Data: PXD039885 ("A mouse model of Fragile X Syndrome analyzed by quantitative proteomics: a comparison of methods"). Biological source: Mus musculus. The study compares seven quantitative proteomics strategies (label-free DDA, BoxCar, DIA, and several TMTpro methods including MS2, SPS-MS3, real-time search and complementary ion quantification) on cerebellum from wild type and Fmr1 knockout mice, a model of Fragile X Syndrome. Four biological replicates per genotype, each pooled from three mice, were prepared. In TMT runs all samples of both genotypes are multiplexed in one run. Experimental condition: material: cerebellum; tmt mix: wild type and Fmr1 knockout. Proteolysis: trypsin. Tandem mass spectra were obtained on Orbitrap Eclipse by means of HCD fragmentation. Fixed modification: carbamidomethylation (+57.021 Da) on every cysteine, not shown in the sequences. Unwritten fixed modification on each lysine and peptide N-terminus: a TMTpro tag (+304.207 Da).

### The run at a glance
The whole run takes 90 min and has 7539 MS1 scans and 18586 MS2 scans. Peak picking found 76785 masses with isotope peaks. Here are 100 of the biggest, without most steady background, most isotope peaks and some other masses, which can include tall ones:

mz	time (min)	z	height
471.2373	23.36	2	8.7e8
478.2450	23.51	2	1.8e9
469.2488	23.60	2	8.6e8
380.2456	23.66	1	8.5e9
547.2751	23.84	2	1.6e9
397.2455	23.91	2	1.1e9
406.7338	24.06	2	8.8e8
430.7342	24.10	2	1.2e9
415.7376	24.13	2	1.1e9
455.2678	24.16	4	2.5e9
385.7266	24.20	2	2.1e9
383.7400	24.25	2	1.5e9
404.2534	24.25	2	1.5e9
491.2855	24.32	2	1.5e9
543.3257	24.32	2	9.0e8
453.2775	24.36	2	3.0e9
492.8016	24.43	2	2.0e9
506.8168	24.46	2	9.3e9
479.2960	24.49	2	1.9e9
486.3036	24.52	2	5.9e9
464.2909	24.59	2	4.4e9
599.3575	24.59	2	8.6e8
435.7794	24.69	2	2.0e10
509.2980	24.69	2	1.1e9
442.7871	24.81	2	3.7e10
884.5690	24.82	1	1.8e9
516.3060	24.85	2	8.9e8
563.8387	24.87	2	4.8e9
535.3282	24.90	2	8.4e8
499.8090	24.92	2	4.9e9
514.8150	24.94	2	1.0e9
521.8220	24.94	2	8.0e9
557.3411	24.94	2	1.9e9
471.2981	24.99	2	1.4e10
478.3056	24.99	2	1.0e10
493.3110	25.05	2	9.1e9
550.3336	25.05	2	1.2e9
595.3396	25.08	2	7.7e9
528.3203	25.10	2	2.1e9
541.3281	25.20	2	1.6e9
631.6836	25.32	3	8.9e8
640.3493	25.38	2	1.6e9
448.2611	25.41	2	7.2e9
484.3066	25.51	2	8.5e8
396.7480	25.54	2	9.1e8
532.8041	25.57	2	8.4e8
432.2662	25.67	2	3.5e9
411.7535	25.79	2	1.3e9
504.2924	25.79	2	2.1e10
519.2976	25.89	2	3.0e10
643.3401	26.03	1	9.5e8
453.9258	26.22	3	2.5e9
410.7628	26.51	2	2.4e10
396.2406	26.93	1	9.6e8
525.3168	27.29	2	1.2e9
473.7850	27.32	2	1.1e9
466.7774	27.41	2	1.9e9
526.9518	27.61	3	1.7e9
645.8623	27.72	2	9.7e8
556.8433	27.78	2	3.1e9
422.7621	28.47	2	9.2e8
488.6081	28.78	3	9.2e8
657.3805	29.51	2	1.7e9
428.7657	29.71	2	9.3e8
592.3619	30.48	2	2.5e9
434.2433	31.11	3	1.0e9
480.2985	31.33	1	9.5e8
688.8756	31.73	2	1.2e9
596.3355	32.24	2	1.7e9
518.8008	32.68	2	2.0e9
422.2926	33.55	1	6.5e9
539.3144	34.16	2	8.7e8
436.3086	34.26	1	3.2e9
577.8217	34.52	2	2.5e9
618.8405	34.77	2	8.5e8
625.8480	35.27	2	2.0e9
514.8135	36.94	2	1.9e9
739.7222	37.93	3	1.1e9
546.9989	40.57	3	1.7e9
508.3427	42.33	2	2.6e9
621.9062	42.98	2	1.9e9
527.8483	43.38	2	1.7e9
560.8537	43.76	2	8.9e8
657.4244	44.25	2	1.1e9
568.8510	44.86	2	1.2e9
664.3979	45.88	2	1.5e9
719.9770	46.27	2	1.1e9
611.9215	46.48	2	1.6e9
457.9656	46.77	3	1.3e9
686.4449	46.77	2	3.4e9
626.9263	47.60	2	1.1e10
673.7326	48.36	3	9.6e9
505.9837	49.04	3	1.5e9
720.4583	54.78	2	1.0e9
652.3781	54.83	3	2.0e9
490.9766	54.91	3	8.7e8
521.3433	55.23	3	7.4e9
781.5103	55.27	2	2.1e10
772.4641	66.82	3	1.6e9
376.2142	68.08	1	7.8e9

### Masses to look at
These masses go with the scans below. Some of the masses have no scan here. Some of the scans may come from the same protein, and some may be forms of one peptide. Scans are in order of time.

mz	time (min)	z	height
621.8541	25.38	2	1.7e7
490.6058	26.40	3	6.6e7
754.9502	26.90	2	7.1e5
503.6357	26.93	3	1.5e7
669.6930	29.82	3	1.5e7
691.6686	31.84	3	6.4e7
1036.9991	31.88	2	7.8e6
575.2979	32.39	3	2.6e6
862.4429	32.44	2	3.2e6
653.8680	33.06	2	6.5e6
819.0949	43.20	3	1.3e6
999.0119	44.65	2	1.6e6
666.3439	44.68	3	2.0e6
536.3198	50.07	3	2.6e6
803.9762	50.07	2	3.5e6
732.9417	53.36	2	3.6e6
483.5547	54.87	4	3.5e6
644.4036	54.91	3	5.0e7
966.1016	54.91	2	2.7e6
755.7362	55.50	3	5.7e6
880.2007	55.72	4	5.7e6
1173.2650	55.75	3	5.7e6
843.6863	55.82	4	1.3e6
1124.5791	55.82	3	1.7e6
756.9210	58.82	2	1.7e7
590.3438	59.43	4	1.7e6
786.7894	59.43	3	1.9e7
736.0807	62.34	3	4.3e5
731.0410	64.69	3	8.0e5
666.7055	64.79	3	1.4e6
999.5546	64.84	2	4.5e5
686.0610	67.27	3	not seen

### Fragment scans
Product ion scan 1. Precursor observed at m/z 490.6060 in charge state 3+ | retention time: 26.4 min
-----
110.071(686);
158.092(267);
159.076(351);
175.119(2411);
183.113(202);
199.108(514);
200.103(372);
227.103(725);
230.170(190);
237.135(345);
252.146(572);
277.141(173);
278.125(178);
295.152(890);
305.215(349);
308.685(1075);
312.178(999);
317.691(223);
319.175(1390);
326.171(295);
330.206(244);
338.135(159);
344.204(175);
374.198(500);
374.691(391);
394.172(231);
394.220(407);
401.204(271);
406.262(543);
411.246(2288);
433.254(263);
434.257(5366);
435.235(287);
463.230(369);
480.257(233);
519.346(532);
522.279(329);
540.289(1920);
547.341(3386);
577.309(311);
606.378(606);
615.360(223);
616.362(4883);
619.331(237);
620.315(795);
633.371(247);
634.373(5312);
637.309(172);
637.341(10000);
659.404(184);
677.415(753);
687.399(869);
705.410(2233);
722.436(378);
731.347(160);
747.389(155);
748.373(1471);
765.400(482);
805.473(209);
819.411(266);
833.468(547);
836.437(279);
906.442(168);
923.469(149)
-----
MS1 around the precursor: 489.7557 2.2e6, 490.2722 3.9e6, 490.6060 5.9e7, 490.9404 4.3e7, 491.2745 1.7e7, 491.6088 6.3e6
Shortlist:
- ELSAQPEVHR: 0.99
Protein: Phosphatidylinositol-3-phosphatase SAC1 (Sacm1l, Q9EP69)
Peak identities: 175.12 [y1]; 312.18 [y2]; 411.25 [y3]; 540.29 [y4]; 637.34 [y5]; 319.18 [y5++]; 765.40 [y6]; 836.44 [y7]; 923.47 [y8]; 434.26 [b1]; 547.34 [b2]; 634.37 [b3]; 705.41 [b4]; 833.47 [b5]; 158.09 [y1-NH3]; 295.15 [y2-NH3]; 394.22 [y3-NH3]; 522.28 [y4-H2O]; 619.33 [y5-H2O]; 620.32 [y5-NH3]; 747.39 [y6-H2O]; 748.37 [y6-NH3]; 374.20 [y6-H2O++]; 374.69 [y6-NH3++]; 819.41 [y7-NH3]; 906.44 [y8-NH3]; 616.36 [b3-H2O]; 687.40 [b4-H2O]; 406.26 [a1]; 519.35 [a2]; 606.38 [a3]; 677.42 [a4]; 805.47 [a5]; 159.08 [internal SA]; 199.11 [internal PE-CO]; 200.10 [internal AQ]; 227.10 [internal PE]; 237.14 [internal VH]; 326.17 [internal PEV]; 463.23 [internal PEVH]; 110.07 [H immonium]; 305.22 [intact tag]

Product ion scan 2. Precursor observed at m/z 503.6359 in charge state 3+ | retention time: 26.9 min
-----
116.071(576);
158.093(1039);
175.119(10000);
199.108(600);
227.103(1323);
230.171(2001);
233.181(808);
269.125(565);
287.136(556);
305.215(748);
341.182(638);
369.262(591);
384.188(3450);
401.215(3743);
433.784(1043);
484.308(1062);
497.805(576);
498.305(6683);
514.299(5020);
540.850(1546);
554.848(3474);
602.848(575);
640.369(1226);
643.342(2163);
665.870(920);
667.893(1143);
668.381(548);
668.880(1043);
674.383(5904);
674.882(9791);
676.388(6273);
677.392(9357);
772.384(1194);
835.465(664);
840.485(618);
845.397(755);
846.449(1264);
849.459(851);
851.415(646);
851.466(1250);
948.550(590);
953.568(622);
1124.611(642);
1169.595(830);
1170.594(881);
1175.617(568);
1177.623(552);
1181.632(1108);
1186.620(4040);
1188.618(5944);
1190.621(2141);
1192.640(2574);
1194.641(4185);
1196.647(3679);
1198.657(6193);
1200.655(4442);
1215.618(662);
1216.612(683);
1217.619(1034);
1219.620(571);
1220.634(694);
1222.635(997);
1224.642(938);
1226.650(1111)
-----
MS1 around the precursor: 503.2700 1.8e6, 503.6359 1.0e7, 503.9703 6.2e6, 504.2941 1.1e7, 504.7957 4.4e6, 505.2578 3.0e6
Shortlist:
- KEEIPER: 0.99
Protein: Ectonucleotide pyrophosphatase/phosphodiesterase family member 5 (Enpp5, Q9EQG7)
Peak identities: 175.12 [y1]; 401.22 [y3]; 514.30 [y4]; 643.34 [y5]; 772.38 [y6]; 369.26 [b1++]; 433.78 [b2++]; 498.31 [b3++]; 554.85 [b4++]; 667.89 [b6++]; 158.09 [y1-NH3]; 287.14 [y2-NH3]; 384.19 [y3-NH3]; 305.22 [intact tag]

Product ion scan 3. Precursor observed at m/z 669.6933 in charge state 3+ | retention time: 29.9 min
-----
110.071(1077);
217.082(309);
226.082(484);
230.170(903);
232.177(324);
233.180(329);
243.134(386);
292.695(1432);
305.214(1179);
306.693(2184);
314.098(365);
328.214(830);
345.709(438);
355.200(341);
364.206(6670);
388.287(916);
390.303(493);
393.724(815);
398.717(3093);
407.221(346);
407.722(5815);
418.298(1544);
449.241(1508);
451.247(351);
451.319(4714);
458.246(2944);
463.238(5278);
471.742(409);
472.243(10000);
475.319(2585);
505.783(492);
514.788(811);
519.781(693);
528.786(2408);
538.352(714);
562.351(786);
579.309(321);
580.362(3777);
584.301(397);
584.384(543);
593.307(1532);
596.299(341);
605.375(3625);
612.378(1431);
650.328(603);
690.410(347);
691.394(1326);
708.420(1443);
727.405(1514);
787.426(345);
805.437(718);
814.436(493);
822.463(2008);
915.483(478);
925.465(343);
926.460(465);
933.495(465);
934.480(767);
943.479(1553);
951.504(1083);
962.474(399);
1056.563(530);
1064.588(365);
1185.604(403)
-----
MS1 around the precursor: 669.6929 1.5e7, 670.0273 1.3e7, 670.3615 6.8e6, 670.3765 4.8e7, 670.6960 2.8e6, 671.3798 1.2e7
Shortlist:
- IGHDSELENQEK: 0.99
Protein: Cytoplasmic dynein 1 intermediate chain 1 (Dync1i1, O88485)
Peak identities: 451.32 [y1]; 580.36 [y2]; 708.42 [y3]; 822.46 [y4]; 951.50 [y5]; 1064.59 [y6]; 418.30 [b1]; 475.32 [b2]; 612.38 [b3]; 306.69 [b3++]; 727.41 [b4]; 364.21 [b4++]; 814.44 [b5]; 407.72 [b5++]; 943.48 [b6]; 472.24 [b6++]; 1056.56 [b7]; 528.79 [b7++]; 1185.60 [b8]; 593.31 [b8++]; 650.33 [b9++]; 562.35 [y2-H2O]; 690.41 [y3-H2O]; 691.39 [y3-NH3]; 345.71 [y3-H2O++]; 805.44 [y4-NH3]; 933.50 [y5-H2O]; 934.48 [y5-NH3]; 355.20 [b4-H2O++]; 398.72 [b5-H2O++]; 925.47 [b6-H2O]; 463.24 [b6-H2O++]; 519.78 [b7-H2O++]; 584.30 [b8-H2O++]; 390.30 [a1]; 584.38 [a3]; 915.48 [a6]; 217.08 [internal SE]; 243.13 [internal EL]; 110.07 [H immonium]; 305.21 [intact tag]

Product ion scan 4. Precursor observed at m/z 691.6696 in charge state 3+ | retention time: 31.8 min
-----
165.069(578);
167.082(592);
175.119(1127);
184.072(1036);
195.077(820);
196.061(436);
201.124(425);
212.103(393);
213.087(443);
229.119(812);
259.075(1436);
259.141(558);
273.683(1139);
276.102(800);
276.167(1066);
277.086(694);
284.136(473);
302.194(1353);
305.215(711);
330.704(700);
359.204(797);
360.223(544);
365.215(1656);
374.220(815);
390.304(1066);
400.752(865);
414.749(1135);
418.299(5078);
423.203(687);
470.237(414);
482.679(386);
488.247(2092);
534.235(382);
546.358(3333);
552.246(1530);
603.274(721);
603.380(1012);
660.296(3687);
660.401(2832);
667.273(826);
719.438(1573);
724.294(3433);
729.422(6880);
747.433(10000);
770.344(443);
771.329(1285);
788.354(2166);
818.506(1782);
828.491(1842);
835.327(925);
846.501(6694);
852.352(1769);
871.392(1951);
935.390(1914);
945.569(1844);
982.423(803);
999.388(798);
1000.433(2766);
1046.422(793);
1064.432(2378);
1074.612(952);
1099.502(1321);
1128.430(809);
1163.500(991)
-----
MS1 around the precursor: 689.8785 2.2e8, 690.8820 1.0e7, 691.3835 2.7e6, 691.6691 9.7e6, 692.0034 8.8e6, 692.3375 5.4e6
Shortlist:
- IQGGSVVEM(ox)QGDEM(ox)TR: 0.99
Protein: Isocitrate dehydrogenase [NADP] cytoplasmic (Idh1, O88844)
Peak identities: 175.12 [y1]; 276.17 [y2]; 423.20 [y3]; 212.10 [y3++]; 552.25 [y4]; 667.27 [y5]; 724.29 [y6]; 852.35 [y7]; 999.39 [y8]; 1128.43 [y9]; 418.30 [b1]; 546.36 [b2]; 603.38 [b3]; 660.40 [b4]; 747.43 [b5]; 846.50 [b6]; 945.57 [b7]; 1074.61 [b8]; 259.14 [y2-NH3]; 359.20 [y3-CH4SO]; 488.25 [y4-CH4SO]; 534.24 [y4-H2O]; 603.27 [y5-CH4SO]; 660.30 [y6-CH4SO]; 788.35 [y7-CH4SO]; 835.33 [y7-NH3]; 935.39 [y8-CH4SO]; 1064.43 [y9-CH4SO]; 1163.50 [y10-CH4SO]; 729.42 [b5-H2O]; 828.49 [b6-H2O]; 390.30 [a1]; 719.44 [a5]; 818.51 [a6]; 201.12 [internal VE-CO]; 229.12 [internal VE]; 259.08 [internal EM(ox)-H2O]; 276.10 [internal M(ox)Q]; 277.09 [internal EM(ox)]; 305.22 [intact tag]

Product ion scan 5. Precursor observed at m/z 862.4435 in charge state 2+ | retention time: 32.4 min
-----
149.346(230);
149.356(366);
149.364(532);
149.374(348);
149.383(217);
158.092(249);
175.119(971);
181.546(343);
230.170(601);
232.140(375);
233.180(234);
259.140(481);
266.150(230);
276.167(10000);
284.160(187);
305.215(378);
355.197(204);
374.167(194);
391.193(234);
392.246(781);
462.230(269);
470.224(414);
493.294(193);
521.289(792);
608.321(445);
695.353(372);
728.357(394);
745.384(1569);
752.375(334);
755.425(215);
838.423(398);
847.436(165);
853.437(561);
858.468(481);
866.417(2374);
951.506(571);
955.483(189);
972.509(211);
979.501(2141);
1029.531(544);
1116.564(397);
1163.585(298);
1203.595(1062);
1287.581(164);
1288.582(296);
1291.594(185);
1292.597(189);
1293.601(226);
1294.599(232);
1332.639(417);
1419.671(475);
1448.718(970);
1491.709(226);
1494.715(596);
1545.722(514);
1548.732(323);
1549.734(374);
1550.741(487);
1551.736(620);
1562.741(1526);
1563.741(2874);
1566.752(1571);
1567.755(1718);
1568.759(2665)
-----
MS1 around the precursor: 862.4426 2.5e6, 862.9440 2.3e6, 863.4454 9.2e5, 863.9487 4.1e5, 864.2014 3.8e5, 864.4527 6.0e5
Shortlist:
- SESSGNLPSVADTR: 0.99
Protein: A-kinase anchor protein 1, mitochondrial (Akap1, O08715)
Peak identities: 175.12 [y1]; 276.17 [y2]; 391.19 [y3]; 462.23 [y4]; 745.38 [y7]; 858.47 [y8]; 972.51 [y9]; 1029.53 [y10]; 1116.56 [y11]; 1203.60 [y12]; 1332.64 [y13]; 392.25 [b1]; 521.29 [b2]; 608.32 [b3]; 695.35 [b4]; 752.38 [b5]; 866.42 [b6]; 979.50 [b7]; 1163.59 [b9]; 1448.72 [b12]; 158.09 [y1-NH3]; 259.14 [y2-NH3]; 374.17 [y3-NH3]; 728.36 [y7-NH3]; 955.48 [y9-NH3]; 493.29 [a2]; 838.42 [a6]; 951.51 [a7]; 853.44 [p-H2O++]; 266.15 [internal PSV-H2O]; 284.16 [internal PSV]; 355.20 [internal PSVA]; 470.22 [internal PSVAD]; 305.22 [intact tag]

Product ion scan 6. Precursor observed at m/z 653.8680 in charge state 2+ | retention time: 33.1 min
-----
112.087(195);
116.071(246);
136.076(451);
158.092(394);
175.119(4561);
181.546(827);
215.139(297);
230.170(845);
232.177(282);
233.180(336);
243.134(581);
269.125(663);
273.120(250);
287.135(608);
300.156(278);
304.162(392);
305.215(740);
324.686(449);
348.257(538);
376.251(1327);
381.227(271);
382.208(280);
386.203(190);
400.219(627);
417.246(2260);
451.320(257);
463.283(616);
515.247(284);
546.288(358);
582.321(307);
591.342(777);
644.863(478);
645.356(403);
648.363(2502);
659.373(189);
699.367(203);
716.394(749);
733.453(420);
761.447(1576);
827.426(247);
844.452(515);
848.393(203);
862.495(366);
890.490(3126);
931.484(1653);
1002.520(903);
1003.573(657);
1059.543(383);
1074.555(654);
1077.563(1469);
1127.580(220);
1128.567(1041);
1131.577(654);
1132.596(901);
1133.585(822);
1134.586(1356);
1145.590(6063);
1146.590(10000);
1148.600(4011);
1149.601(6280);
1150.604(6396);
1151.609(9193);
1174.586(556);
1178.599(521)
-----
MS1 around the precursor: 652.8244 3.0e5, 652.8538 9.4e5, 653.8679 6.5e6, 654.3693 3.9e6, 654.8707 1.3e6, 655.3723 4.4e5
Shortlist:
- ASQGLELER: 0.99
Protein: Collagen alpha-1(XVIII) chain (Col18a1, P39061)
Peak identities: 175.12 [y1]; 304.16 [y2]; 417.25 [y3]; 546.29 [y4]; 659.37 [y5]; 716.39 [y6]; 844.45 [y7]; 931.48 [y8]; 376.25 [b1]; 463.28 [b2]; 591.34 [b3]; 648.36 [b4]; 761.45 [b5]; 890.49 [b6]; 1003.57 [b7]; 158.09 [y1-NH3]; 287.14 [y2-NH3]; 400.22 [y3-NH3]; 699.37 [y6-NH3]; 827.43 [y7-NH3]; 348.26 [a1]; 733.45 [a5]; 862.50 [a6]; 644.86 [p-H2O++]; 645.36 [p-NH3++]; 273.12 [internal SQG]; 300.16 [internal GLE]; 386.20 [internal SQGL]; 112.09 [R-NH3 immonium]; 305.22 [intact tag]

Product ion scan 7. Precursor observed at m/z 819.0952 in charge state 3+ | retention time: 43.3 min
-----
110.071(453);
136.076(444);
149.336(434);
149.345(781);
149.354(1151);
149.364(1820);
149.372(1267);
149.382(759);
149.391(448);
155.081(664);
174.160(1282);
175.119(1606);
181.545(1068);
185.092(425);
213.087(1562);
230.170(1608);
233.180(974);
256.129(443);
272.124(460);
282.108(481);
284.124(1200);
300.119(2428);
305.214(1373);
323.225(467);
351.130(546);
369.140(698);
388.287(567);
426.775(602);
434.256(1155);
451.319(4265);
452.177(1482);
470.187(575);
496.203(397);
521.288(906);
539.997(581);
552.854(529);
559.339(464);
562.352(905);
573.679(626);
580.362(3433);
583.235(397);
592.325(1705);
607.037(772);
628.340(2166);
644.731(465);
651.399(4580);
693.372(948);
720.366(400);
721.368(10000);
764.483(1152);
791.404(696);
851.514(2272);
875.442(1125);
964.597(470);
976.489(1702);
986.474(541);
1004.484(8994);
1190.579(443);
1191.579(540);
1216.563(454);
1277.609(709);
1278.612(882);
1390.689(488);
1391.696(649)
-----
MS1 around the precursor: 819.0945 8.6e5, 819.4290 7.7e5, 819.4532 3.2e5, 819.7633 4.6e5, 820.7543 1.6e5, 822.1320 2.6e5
Shortlist:
- ESAEPGEPDSSTLSLAEK: 0.99
Protein: Supervillin (Svil, Q8K4L3)
Peak identities: 451.32 [y1]; 580.36 [y2]; 651.40 [y3]; 764.48 [y4]; 851.51 [y5]; 964.60 [y6]; 434.26 [b1]; 521.29 [b2]; 592.33 [b3]; 721.37 [b4]; 875.44 [b6]; 1004.48 [b7]; 1216.56 [b9]; 562.35 [y2-H2O]; 986.47 [b7-H2O]; 693.37 [a4]; 976.49 [a7]; 155.08 [internal PG]; 185.09 [internal PD-CO]; 213.09 [internal PD]; 282.11 [internal PDS-H2O]; 284.12 [internal EPG]; 300.12 [internal PDS]; 496.20 [internal PGEPD]; 583.24 [internal PGEPDS]; 305.21 [intact tag]

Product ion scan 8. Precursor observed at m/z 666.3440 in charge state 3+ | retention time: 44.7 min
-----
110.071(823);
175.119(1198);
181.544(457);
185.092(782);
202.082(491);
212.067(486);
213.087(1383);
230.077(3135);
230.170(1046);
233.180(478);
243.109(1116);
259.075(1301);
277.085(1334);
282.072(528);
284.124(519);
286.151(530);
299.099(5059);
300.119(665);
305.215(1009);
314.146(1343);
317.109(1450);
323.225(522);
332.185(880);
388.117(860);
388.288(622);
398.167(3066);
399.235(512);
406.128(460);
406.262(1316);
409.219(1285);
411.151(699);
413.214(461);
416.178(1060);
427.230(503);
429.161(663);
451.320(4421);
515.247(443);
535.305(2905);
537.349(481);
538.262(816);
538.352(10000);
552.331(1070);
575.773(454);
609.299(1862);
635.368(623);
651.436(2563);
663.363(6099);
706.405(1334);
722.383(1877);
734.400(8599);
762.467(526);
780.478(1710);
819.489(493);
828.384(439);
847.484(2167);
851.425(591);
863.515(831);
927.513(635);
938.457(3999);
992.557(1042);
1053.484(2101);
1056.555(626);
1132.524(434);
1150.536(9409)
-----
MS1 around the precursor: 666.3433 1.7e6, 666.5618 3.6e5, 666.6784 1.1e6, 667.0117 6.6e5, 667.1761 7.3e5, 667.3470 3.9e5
Shortlist:
- TEQALPDSELAEYAR: 0.99
Protein: Pleckstrin homology domain-containing family H member 3 (Plekhh3, Q8VCE9)
Peak identities: 175.12 [y1]; 409.22 [y3]; 538.26 [y4]; 609.30 [y5]; 722.38 [y6]; 851.43 [y7]; 938.46 [y8]; 1053.48 [y9]; 1150.54 [y10]; 575.77 [y10++]; 406.26 [b1]; 535.31 [b2]; 663.36 [b3]; 734.40 [b4]; 847.48 [b5]; 1132.52 [y10-H2O]; 927.51 [b6-NH3]; 635.37 [a3]; 706.41 [a4]; 819.49 [a5]; 185.09 [internal PD-CO]; 213.09 [internal PD]; 300.12 [internal PDS]; 429.16 [internal PDSE]; 305.22 [intact tag]

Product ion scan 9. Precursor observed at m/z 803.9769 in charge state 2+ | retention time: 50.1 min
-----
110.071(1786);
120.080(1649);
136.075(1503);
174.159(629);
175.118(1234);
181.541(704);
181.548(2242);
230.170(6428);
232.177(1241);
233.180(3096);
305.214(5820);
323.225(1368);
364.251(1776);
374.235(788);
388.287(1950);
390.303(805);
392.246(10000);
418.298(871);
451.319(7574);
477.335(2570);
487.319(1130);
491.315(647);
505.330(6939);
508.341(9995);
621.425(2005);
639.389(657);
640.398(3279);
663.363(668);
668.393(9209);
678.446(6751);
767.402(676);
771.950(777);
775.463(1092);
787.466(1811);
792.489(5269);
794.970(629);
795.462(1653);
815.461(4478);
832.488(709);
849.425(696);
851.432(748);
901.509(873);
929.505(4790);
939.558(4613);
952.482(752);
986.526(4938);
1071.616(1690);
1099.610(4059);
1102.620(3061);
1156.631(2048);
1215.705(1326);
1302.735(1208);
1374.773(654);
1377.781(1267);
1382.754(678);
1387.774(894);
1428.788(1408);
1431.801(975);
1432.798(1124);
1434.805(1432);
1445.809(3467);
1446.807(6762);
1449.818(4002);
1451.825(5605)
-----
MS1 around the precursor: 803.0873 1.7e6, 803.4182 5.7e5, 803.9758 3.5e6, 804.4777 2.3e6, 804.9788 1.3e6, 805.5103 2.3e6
Shortlist:
- SLYFNGLGK: 0.99
Protein: Reelin (Reln, Q60841)
Peak identities: 451.32 [y1]; 508.34 [y2]; 621.43 [y3]; 678.45 [y4]; 792.49 [y5]; 939.56 [y6]; 1102.62 [y7]; 1215.71 [y8]; 392.25 [b1]; 505.33 [b2]; 668.39 [b3]; 815.46 [b4]; 929.51 [b5]; 986.53 [b6]; 1099.61 [b7]; 1156.63 [b8]; 491.32 [y2-NH3]; 775.46 [y5-NH3]; 487.32 [b2-H2O]; 364.25 [a1]; 477.34 [a2]; 640.40 [a3]; 787.47 [a4]; 901.51 [a5]; 1071.62 [a7]; 794.97 [p-H2O++]; 795.46 [p-NH3++]; 120.08 [F immonium]; 136.08 [Y immonium]; 305.21 [intact tag]

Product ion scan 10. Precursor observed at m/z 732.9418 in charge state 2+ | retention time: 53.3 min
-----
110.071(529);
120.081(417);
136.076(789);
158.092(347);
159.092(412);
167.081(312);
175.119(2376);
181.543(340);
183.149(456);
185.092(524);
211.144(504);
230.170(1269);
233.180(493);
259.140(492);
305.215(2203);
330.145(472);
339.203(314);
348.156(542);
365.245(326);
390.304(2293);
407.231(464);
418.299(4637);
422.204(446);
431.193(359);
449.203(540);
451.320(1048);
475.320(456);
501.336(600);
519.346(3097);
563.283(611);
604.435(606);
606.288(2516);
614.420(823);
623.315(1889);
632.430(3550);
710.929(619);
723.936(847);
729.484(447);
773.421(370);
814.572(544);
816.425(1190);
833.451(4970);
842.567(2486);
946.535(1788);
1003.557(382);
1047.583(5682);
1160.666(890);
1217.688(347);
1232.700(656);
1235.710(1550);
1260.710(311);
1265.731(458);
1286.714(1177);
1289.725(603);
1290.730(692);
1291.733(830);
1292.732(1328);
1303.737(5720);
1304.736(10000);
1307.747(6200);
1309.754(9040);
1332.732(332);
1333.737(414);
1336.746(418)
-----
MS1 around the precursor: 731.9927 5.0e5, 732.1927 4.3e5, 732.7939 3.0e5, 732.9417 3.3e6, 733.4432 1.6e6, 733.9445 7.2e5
Shortlist:
- ITLPLPSYTR: 0.99
Protein: Reelin (Reln, Q60841)
Peak identities: 175.12 [y1]; 623.32 [y5]; 833.45 [y7]; 946.54 [y8]; 1047.58 [y9]; 418.30 [b1]; 519.35 [b2]; 632.43 [b3]; 729.48 [b4]; 842.57 [b5]; 158.09 [y1-NH3]; 259.14 [y2-NH3]; 422.20 [y3-NH3]; 606.29 [y5-NH3]; 816.43 [y7-NH3]; 501.34 [b2-H2O]; 614.42 [b3-H2O]; 390.30 [a1]; 604.44 [a3]; 814.57 [a5]; 723.94 [p-H2O++]; 167.08 [internal PS-H2O]; 183.15 [internal LP-CO]; 185.09 [internal PS]; 211.14 [internal LP]; 330.15 [internal PSY-H2O]; 348.16 [internal PSY]; 449.20 [internal PSYT]; 136.08 [Y immonium]; 305.22 [intact tag]

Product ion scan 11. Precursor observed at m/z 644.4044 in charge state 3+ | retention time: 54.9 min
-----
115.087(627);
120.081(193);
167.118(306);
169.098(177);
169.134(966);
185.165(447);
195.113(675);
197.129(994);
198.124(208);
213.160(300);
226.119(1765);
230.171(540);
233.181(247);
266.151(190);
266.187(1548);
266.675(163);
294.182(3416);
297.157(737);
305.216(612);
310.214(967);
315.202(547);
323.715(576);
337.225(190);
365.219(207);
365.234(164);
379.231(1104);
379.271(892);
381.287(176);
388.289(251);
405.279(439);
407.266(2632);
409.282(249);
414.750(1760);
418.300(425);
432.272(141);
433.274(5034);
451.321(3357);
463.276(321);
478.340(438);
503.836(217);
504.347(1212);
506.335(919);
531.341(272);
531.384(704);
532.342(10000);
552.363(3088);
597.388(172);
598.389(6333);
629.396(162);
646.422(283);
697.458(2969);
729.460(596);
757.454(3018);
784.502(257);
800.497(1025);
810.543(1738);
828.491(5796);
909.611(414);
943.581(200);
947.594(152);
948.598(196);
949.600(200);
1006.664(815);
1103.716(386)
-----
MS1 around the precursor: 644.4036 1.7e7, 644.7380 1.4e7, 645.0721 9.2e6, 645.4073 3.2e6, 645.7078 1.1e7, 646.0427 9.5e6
Shortlist:
- QVPQAPPVLVFK: 0.99
Protein: Aspartate aminotransferase, cytoplasmic (Got1, P05201)
Peak identities: 451.32 [y1]; 598.39 [y2]; 697.46 [y3]; 810.54 [y4]; 909.61 [y5]; 1006.66 [y6]; 503.84 [y6++]; 1103.72 [y7]; 552.36 [y7++]; 433.27 [b1]; 532.34 [b2]; 629.40 [b3]; 757.45 [b4]; 828.49 [b5]; 405.28 [a1]; 504.35 [a2]; 729.46 [a4]; 800.50 [a5]; 167.12 [internal PP-CO]; 169.10 [internal AP]; 169.13 [internal VP-CO]; 185.17 [internal VL-CO]; 195.11 [internal PP]; 197.13 [internal VP]; 198.12 [internal PQ-CO]; 213.16 [internal VL]; 226.12 [internal PQ]; 266.15 [internal APP]; 294.18 [internal PPV]; 297.16 [internal PQA]; 310.21 [internal PVL]; 365.22 [internal APPV]; 407.27 [internal PPVL]; 409.28 [internal PVLV]; 506.34 [internal PPVLV]; 120.08 [F immonium]; 305.22 [intact tag]

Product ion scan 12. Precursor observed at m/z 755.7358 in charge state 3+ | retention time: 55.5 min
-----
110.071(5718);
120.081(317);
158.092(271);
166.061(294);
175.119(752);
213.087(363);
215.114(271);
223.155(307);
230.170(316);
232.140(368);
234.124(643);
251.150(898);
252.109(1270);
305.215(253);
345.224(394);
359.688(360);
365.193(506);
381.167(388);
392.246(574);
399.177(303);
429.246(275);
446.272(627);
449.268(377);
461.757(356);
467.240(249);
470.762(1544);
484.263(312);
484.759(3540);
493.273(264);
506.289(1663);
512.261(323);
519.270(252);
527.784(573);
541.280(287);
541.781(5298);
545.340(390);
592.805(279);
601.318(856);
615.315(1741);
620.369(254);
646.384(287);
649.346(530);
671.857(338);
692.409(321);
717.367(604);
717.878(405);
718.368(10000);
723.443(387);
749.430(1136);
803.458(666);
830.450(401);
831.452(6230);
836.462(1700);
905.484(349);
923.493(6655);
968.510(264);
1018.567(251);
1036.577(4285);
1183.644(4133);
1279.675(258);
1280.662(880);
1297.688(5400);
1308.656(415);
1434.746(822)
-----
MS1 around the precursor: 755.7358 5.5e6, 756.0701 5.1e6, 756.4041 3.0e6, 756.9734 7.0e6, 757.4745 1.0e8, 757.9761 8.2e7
Shortlist:
- SGGPDLHNFISSGFVTLGR: 0.99
Protein: Isoform 2 of Protein shisa-6 (Shisa6, Q3UH99-2)
Peak identities: 175.12 [y1]; 232.14 [y2]; 345.22 [y3]; 446.27 [y4]; 545.34 [y5]; 692.41 [y6]; 749.43 [y7]; 836.46 [y8]; 923.49 [y9]; 1036.58 [y10]; 1183.64 [y11]; 1297.69 [y12]; 649.35 [y12++]; 1434.75 [y13]; 717.88 [y13++]; 392.25 [b1]; 449.27 [b2]; 506.29 [b3]; 718.37 [b5]; 831.45 [b6]; 968.51 [b7]; 484.76 [b7++]; 541.78 [b8++]; 615.32 [b9++]; 671.86 [b10++]; 158.09 [y1-NH3]; 215.11 [y2-NH3]; 429.25 [y4-NH3]; 905.48 [y9-H2O]; 1018.57 [y10-H2O]; 1279.68 [y12-H2O]; 1280.66 [y12-NH3]; 803.46 [a6]; 213.09 [internal PD]; 223.16 [internal LH-CO]; 251.15 [internal LH]; 252.11 [internal HN]; 365.19 [internal LHN]; 399.18 [internal HNF]; 512.26 [internal LHNF]; 110.07 [H immonium]; 120.08 [F immonium]; 305.22 [intact tag]

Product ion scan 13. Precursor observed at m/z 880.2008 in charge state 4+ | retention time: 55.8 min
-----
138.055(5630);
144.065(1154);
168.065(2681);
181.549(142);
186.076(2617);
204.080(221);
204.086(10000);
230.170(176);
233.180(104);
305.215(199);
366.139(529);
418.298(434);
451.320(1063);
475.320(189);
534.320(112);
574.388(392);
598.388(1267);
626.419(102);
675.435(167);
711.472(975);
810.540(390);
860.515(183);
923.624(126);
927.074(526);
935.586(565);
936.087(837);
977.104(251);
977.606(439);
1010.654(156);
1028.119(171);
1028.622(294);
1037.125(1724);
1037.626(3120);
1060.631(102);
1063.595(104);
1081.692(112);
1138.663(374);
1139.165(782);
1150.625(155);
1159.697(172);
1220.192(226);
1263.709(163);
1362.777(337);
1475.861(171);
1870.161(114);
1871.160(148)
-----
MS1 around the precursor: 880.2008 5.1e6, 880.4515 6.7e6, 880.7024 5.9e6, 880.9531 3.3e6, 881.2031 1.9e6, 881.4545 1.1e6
Shortlist:
- LGVTNASLVLFK plus an N-glycan near 1648 Da; its composition is open: 0.90
Protein: Limbic system-associated membrane protein (Lsamp, F6SB80)
Peak identities: 451.32 [y1]; 598.39 [y2]; 711.47 [y3]; 810.54 [y4]; 923.62 [y5]; 1010.65 [y6]; 1081.69 [y7]; 418.30 [b1]; 475.32 [b2]; 574.39 [b3]; 675.44 [b4]; 860.52 [b6]; 1060.63 [b8]; 1159.70 [b9]; 138.06 [oxonium HexNAc fragment]; 144.07 [oxonium HexNAc fragment]; 168.07 [oxonium HexNAc-2H2O]; 186.08 [oxonium HexNAc-H2O]; 204.09 [oxonium HexNAc]; 366.14 [oxonium HexHexNAc]; 935.59 [Y0++]; 1037.13 [Y1++]; 1138.66 [Y2++]; 1870.16 [Y0]; 305.22 [intact tag]; 936.09 [Y0++ isotope]; 1037.63 [Y1++ isotope]; 1139.17 [Y2++ isotope]; 1871.16 [Y0 isotope]

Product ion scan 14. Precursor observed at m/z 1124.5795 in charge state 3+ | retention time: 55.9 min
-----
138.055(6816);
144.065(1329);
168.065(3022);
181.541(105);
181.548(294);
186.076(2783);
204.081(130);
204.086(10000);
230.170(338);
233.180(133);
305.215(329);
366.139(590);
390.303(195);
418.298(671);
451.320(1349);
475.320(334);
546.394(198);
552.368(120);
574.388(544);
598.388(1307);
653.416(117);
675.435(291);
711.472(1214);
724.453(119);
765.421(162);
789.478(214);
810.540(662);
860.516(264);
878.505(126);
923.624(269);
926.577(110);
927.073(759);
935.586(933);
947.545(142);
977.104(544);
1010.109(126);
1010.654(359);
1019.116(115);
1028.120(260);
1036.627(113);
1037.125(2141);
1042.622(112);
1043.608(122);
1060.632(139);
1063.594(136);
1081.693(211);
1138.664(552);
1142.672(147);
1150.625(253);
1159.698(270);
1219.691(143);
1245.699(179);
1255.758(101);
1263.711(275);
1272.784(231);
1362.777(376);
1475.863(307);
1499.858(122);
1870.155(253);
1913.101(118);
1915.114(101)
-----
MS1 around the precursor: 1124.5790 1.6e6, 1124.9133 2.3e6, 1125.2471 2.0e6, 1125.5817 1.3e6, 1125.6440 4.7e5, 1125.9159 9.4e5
Shortlist:
- LGVTN(HexNAc5Hex3)ASLVLFK: 0.90
Protein: Limbic system-associated membrane protein (Lsamp, F6SB80)
Peak identities: 451.32 [y1]; 598.39 [y2]; 711.47 [y3]; 810.54 [y4]; 923.62 [y5]; 1010.65 [y6]; 1081.69 [y7]; 418.30 [b1]; 475.32 [b2]; 574.39 [b3]; 675.44 [b4]; 789.48 [b5]; 860.52 [b6]; 947.55 [b7]; 1060.63 [b8]; 1159.70 [b9]; 1272.78 [b10]; 1042.62 [b8-H2O]; 1043.61 [b8-NH3]; 1142.67 [b9-NH3]; 1255.76 [b10-NH3]; 390.30 [a1]; 546.39 [a3]; 138.06 [oxonium HexNAc fragment]; 144.07 [oxonium HexNAc fragment]; 168.07 [oxonium HexNAc-2H2O]; 186.08 [oxonium HexNAc-H2O]; 204.09 [oxonium HexNAc]; 366.14 [oxonium HexHexNAc]; 935.59 [Y0++]; 1037.13 [Y1++]; 1138.66 [Y2++]; 1219.69 [Y3++]; 1870.16 [Y0]; 305.22 [intact tag]

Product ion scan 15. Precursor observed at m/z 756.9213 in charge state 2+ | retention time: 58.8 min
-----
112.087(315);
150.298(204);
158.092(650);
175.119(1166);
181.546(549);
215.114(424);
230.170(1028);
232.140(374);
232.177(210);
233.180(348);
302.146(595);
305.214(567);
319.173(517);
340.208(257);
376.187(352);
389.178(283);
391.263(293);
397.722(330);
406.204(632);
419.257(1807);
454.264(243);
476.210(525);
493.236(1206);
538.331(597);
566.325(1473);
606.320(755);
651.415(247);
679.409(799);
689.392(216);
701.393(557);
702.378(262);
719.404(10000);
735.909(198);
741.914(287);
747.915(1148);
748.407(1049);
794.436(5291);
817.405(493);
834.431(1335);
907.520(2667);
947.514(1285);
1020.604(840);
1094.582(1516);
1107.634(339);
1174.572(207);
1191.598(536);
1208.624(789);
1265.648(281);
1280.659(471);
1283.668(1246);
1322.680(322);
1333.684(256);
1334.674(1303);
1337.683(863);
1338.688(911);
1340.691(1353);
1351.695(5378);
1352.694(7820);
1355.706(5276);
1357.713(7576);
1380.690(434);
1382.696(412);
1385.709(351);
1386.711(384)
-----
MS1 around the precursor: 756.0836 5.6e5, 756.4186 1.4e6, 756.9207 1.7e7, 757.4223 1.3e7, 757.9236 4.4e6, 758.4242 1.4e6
Shortlist:
- NFLDLISSSGR: 0.99
Protein: Ras GTPase-activating protein 3 (Rasa3, Q60790)
Peak identities: 175.12 [y1]; 232.14 [y2]; 319.17 [y3]; 406.20 [y4]; 493.24 [y5]; 606.32 [y6]; 719.40 [y7]; 834.43 [y8]; 947.51 [y9]; 1094.58 [y10]; 419.26 [b1]; 566.33 [b2]; 679.41 [b3]; 794.44 [b4]; 907.52 [b5]; 1020.60 [b6]; 1107.63 [b7]; 158.09 [y1-NH3]; 215.11 [y2-NH3]; 302.15 [y3-NH3]; 389.18 [y4-NH3]; 476.21 [y5-NH3]; 701.39 [y7-H2O]; 702.38 [y7-NH3]; 817.41 [y8-NH3]; 391.26 [a1]; 538.33 [a2]; 651.42 [a3]; 747.92 [p-H2O++]; 748.41 [p-NH3++]; 376.19 [internal FLD]; 112.09 [R-NH3 immonium]; 305.21 [intact tag]

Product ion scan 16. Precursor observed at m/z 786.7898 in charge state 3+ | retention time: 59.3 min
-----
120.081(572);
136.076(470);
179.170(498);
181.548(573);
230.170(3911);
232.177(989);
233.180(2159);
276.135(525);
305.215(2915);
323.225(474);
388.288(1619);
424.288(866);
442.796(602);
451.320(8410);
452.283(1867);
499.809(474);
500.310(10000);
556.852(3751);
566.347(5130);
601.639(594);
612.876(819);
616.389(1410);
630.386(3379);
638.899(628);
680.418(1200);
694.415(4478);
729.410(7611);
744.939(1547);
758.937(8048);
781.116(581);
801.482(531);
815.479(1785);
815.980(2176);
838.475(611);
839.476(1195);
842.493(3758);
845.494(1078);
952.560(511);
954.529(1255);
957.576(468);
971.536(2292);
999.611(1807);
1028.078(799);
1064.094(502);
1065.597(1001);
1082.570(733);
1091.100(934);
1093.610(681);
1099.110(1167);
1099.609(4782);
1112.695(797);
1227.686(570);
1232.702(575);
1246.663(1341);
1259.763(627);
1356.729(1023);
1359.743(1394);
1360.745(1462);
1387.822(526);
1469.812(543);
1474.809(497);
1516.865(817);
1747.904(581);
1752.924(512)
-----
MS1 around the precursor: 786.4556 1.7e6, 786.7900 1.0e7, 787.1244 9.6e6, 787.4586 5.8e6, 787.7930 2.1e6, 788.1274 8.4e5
Shortlist:
- FKDIFQEIYDK: 0.99
Protein: Isocitrate dehydrogenase [NADP] cytoplasmic (Idh1, O88844)
Peak identities: 451.32 [y1]; 566.35 [y2]; 729.41 [y3]; 842.49 [y4]; 971.54 [y5]; 1246.66 [y7]; 1359.74 [y8]; 452.28 [b1]; 442.80 [b2++]; 999.61 [b3]; 500.31 [b3++]; 1112.70 [b4]; 556.85 [b4++]; 1259.76 [b5]; 630.39 [b5++]; 1387.82 [b6]; 694.42 [b6++]; 1516.87 [b7]; 758.94 [b7++]; 815.48 [b8++]; 954.53 [b10++]; 1082.57 [y6-NH3]; 424.29 [a1]; 781.12 [p-NH3+++]; 276.14 [internal FQ]; 120.08 [F immonium]; 136.08 [Y immonium]; 305.22 [intact tag]; 815.98 [b8++ isotope]; 1360.75 [y8 isotope]

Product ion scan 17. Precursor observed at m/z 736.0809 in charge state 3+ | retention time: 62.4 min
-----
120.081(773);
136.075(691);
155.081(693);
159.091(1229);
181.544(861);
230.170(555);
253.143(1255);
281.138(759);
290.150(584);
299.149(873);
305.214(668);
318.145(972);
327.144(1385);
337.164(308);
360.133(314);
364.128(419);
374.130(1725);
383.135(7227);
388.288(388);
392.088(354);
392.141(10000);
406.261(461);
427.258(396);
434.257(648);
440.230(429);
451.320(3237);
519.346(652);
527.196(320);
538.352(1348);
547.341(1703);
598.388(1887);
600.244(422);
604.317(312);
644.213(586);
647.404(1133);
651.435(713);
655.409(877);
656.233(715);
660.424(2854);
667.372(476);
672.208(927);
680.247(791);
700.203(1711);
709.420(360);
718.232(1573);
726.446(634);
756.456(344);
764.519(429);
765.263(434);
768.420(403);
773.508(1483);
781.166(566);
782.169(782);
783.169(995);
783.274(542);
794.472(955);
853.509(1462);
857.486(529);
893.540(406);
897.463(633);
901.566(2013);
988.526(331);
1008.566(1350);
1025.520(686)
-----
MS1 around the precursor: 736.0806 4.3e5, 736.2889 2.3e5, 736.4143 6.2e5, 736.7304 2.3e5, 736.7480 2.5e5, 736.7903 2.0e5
Shortlist:
- ELIIQPGYMMQFK: 0.99
Protein: Reelin (Reln, Q60841)
Peak identities: 451.32 [y1]; 598.39 [y2]; 726.45 [y3]; 857.49 [y4]; 988.53 [y5]; 434.26 [b1]; 547.34 [b2]; 660.42 [b3]; 773.51 [b4]; 901.57 [b5]; 709.42 [y3-NH3]; 406.26 [a1]; 519.35 [a2]; 318.15 [internal PGY]; 120.08 [F immonium]; 136.08 [Y immonium]; 305.21 [intact tag]

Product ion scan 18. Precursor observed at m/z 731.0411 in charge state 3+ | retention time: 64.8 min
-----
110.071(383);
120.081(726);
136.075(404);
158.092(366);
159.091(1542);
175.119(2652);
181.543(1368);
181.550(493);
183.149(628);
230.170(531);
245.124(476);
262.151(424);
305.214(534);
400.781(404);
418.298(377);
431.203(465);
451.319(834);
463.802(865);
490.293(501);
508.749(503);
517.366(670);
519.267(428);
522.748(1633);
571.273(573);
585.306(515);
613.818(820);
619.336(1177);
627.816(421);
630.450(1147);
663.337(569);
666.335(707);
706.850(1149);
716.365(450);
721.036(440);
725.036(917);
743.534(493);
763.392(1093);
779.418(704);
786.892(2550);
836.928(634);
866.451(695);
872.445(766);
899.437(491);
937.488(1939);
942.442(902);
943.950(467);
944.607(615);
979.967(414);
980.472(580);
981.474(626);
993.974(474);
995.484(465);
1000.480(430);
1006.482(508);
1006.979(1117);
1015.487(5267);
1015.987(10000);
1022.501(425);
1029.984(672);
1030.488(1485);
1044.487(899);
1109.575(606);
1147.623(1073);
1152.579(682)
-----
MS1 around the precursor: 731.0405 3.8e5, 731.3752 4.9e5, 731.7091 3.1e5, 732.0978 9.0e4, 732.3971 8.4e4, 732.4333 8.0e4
Shortlist: unassigned

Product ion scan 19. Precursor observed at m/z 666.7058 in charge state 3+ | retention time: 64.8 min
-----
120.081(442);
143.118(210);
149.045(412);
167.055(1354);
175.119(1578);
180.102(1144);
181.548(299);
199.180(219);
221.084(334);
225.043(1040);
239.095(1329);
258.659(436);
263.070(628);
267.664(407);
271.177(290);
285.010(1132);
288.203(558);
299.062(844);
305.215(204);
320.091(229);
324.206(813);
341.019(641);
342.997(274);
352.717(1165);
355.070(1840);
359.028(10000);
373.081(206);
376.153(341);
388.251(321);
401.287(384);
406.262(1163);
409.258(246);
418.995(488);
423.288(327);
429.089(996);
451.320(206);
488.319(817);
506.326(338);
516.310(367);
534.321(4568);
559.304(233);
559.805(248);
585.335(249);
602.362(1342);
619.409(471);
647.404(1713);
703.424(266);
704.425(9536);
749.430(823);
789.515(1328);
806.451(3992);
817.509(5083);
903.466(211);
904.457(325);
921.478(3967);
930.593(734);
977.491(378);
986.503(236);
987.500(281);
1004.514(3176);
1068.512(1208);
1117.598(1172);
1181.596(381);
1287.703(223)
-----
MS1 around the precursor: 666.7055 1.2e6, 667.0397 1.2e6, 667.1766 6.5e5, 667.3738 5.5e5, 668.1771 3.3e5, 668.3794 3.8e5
Shortlist:
- TQLGLLM(ox)DGFNSLLR: 0.99
Protein: Phosphatidylinositol-3-phosphatase SAC1 (Sacm1l, Q9EP69)
Peak identities: 175.12 [y1]; 288.20 [y2]; 401.29 [y3]; 488.32 [y4]; 602.36 [y5]; 749.43 [y6]; 806.45 [y7]; 921.48 [y8]; 1068.51 [y9]; 1181.60 [y10]; 406.26 [b1]; 534.32 [b2]; 647.40 [b3]; 704.43 [b4]; 817.51 [b5]; 930.59 [b6]; 271.18 [y2-NH3]; 585.34 [y5-NH3]; 903.47 [y8-H2O]; 904.46 [y8-NH3]; 1004.51 [y9-CH4SO]; 1117.60 [y10-CH4SO]; 1287.70 [y12-CH4SO]; 516.31 [b2-H2O]; 506.33 [a2]; 619.41 [a3]; 789.52 [a5]; 263.07 [internal M(ox)D]; 320.09 [internal M(ox)DG]; 376.15 [internal LM(ox)D]; 120.08 [F immonium]; 305.22 [intact tag]

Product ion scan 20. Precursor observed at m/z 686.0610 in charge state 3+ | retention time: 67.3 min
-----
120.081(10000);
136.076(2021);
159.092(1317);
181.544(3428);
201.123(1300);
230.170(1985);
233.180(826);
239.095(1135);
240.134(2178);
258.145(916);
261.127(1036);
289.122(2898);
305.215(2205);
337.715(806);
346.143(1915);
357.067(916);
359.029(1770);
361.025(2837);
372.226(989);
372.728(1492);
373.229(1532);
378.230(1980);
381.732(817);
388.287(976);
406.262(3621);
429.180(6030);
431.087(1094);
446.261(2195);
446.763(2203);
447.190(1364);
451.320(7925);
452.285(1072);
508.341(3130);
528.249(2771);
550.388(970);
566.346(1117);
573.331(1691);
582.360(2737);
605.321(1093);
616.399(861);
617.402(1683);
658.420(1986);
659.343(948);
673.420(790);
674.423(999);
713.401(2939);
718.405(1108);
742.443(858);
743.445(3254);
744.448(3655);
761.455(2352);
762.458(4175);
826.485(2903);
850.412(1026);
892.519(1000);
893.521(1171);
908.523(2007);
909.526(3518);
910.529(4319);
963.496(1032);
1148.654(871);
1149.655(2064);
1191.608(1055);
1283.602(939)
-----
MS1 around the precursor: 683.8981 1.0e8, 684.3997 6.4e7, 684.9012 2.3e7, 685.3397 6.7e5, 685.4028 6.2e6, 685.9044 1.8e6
Shortlist: no peptide assigned

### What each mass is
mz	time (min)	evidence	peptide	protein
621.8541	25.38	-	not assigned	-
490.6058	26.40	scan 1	ELSAQPEVHR	Sacm1l
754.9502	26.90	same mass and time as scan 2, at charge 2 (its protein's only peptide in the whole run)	KEEIPER	Enpp5 (rests on one peptide)
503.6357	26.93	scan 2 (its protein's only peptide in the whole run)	KEEIPER	Enpp5 (rests on one peptide)
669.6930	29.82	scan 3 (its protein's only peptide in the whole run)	IGHDSELENQEK	Dync1i1 (rests on one peptide)
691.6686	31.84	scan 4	IQGGSVVEM(ox)QGDEM(ox)TR	Idh1
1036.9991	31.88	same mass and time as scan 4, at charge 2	IQGGSVVEM(ox)QGDEM(ox)TR	Idh1
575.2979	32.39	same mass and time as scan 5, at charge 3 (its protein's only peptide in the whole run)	SESSGNLPSVADTR	Akap1 (rests on one peptide)
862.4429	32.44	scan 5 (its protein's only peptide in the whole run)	SESSGNLPSVADTR	Akap1 (rests on one peptide)
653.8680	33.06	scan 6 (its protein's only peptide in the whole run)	ASQGLELER	Col18a1 (rests on one peptide)
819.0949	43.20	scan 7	ESAEPGEPDSSTLSLAEK	Svil
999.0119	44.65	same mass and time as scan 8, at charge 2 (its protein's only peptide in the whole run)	TEQALPDSELAEYAR	Plekhh3 (rests on one peptide)
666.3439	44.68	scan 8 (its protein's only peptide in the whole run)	TEQALPDSELAEYAR	Plekhh3 (rests on one peptide)
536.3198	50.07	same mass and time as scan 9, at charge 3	SLYFNGLGK	Reln
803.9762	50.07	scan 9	SLYFNGLGK	Reln
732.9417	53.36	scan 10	ITLPLPSYTR	Reln
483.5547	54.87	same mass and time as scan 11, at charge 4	QVPQAPPVLVFK	Got1
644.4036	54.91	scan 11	QVPQAPPVLVFK	Got1
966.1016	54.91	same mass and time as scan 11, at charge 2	QVPQAPPVLVFK	Got1
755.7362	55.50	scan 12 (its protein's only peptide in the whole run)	SGGPDLHNFISSGFVTLGR	Shisa6 (rests on one peptide)
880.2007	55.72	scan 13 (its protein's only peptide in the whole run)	LGVTNASLVLFK, glycosylated (about 1648 Da of glycan, composition uncertain)	Lsamp (rests on one peptide)
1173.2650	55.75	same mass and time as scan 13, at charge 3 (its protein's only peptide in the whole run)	LGVTNASLVLFK plus an N-glycan near 1648 Da; its composition is open	Lsamp (rests on one peptide)
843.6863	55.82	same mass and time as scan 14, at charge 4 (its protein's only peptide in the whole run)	LGVTN(HexNAc5Hex3)ASLVLFK	Lsamp (rests on one peptide)
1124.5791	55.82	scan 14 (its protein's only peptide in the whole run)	LGVTN(HexNAc5Hex3)ASLVLFK	Lsamp (rests on one peptide)
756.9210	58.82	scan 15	NFLDLISSSGR	Rasa3
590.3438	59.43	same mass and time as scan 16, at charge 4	FKDIFQEIYDK	Idh1
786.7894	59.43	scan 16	FKDIFQEIYDK	Idh1
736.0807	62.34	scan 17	ELIIQPGYMMQFK	Reln
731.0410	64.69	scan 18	not assigned	-
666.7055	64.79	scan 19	TQLGLLM(ox)DGFNSLLR	Sacm1l
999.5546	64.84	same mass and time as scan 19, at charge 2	TQLGLLM(ox)DGFNSLLR	Sacm1l
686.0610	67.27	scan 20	not assigned	-

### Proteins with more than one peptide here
- Scans 1 and 19: 2 peptides of Phosphatidylinositol-3-phosphatase SAC1 (Sacm1l, Q9EP69). These scans cover residues 175-184 and 466-480 of its 587 residues.
- Scans 4 and 16: 2 peptides of Isocitrate dehydrogenase [NADP] cytoplasmic (Idh1, O88844). These scans cover residues 5-20 and 223-233 of its 414 residues.
- Scans 9, 10 and 17: 3 peptides of Reelin (Reln, Q60841). These scans cover residues 1483-1491, 2442-2451 and 3112-3124 of its 3461 residues.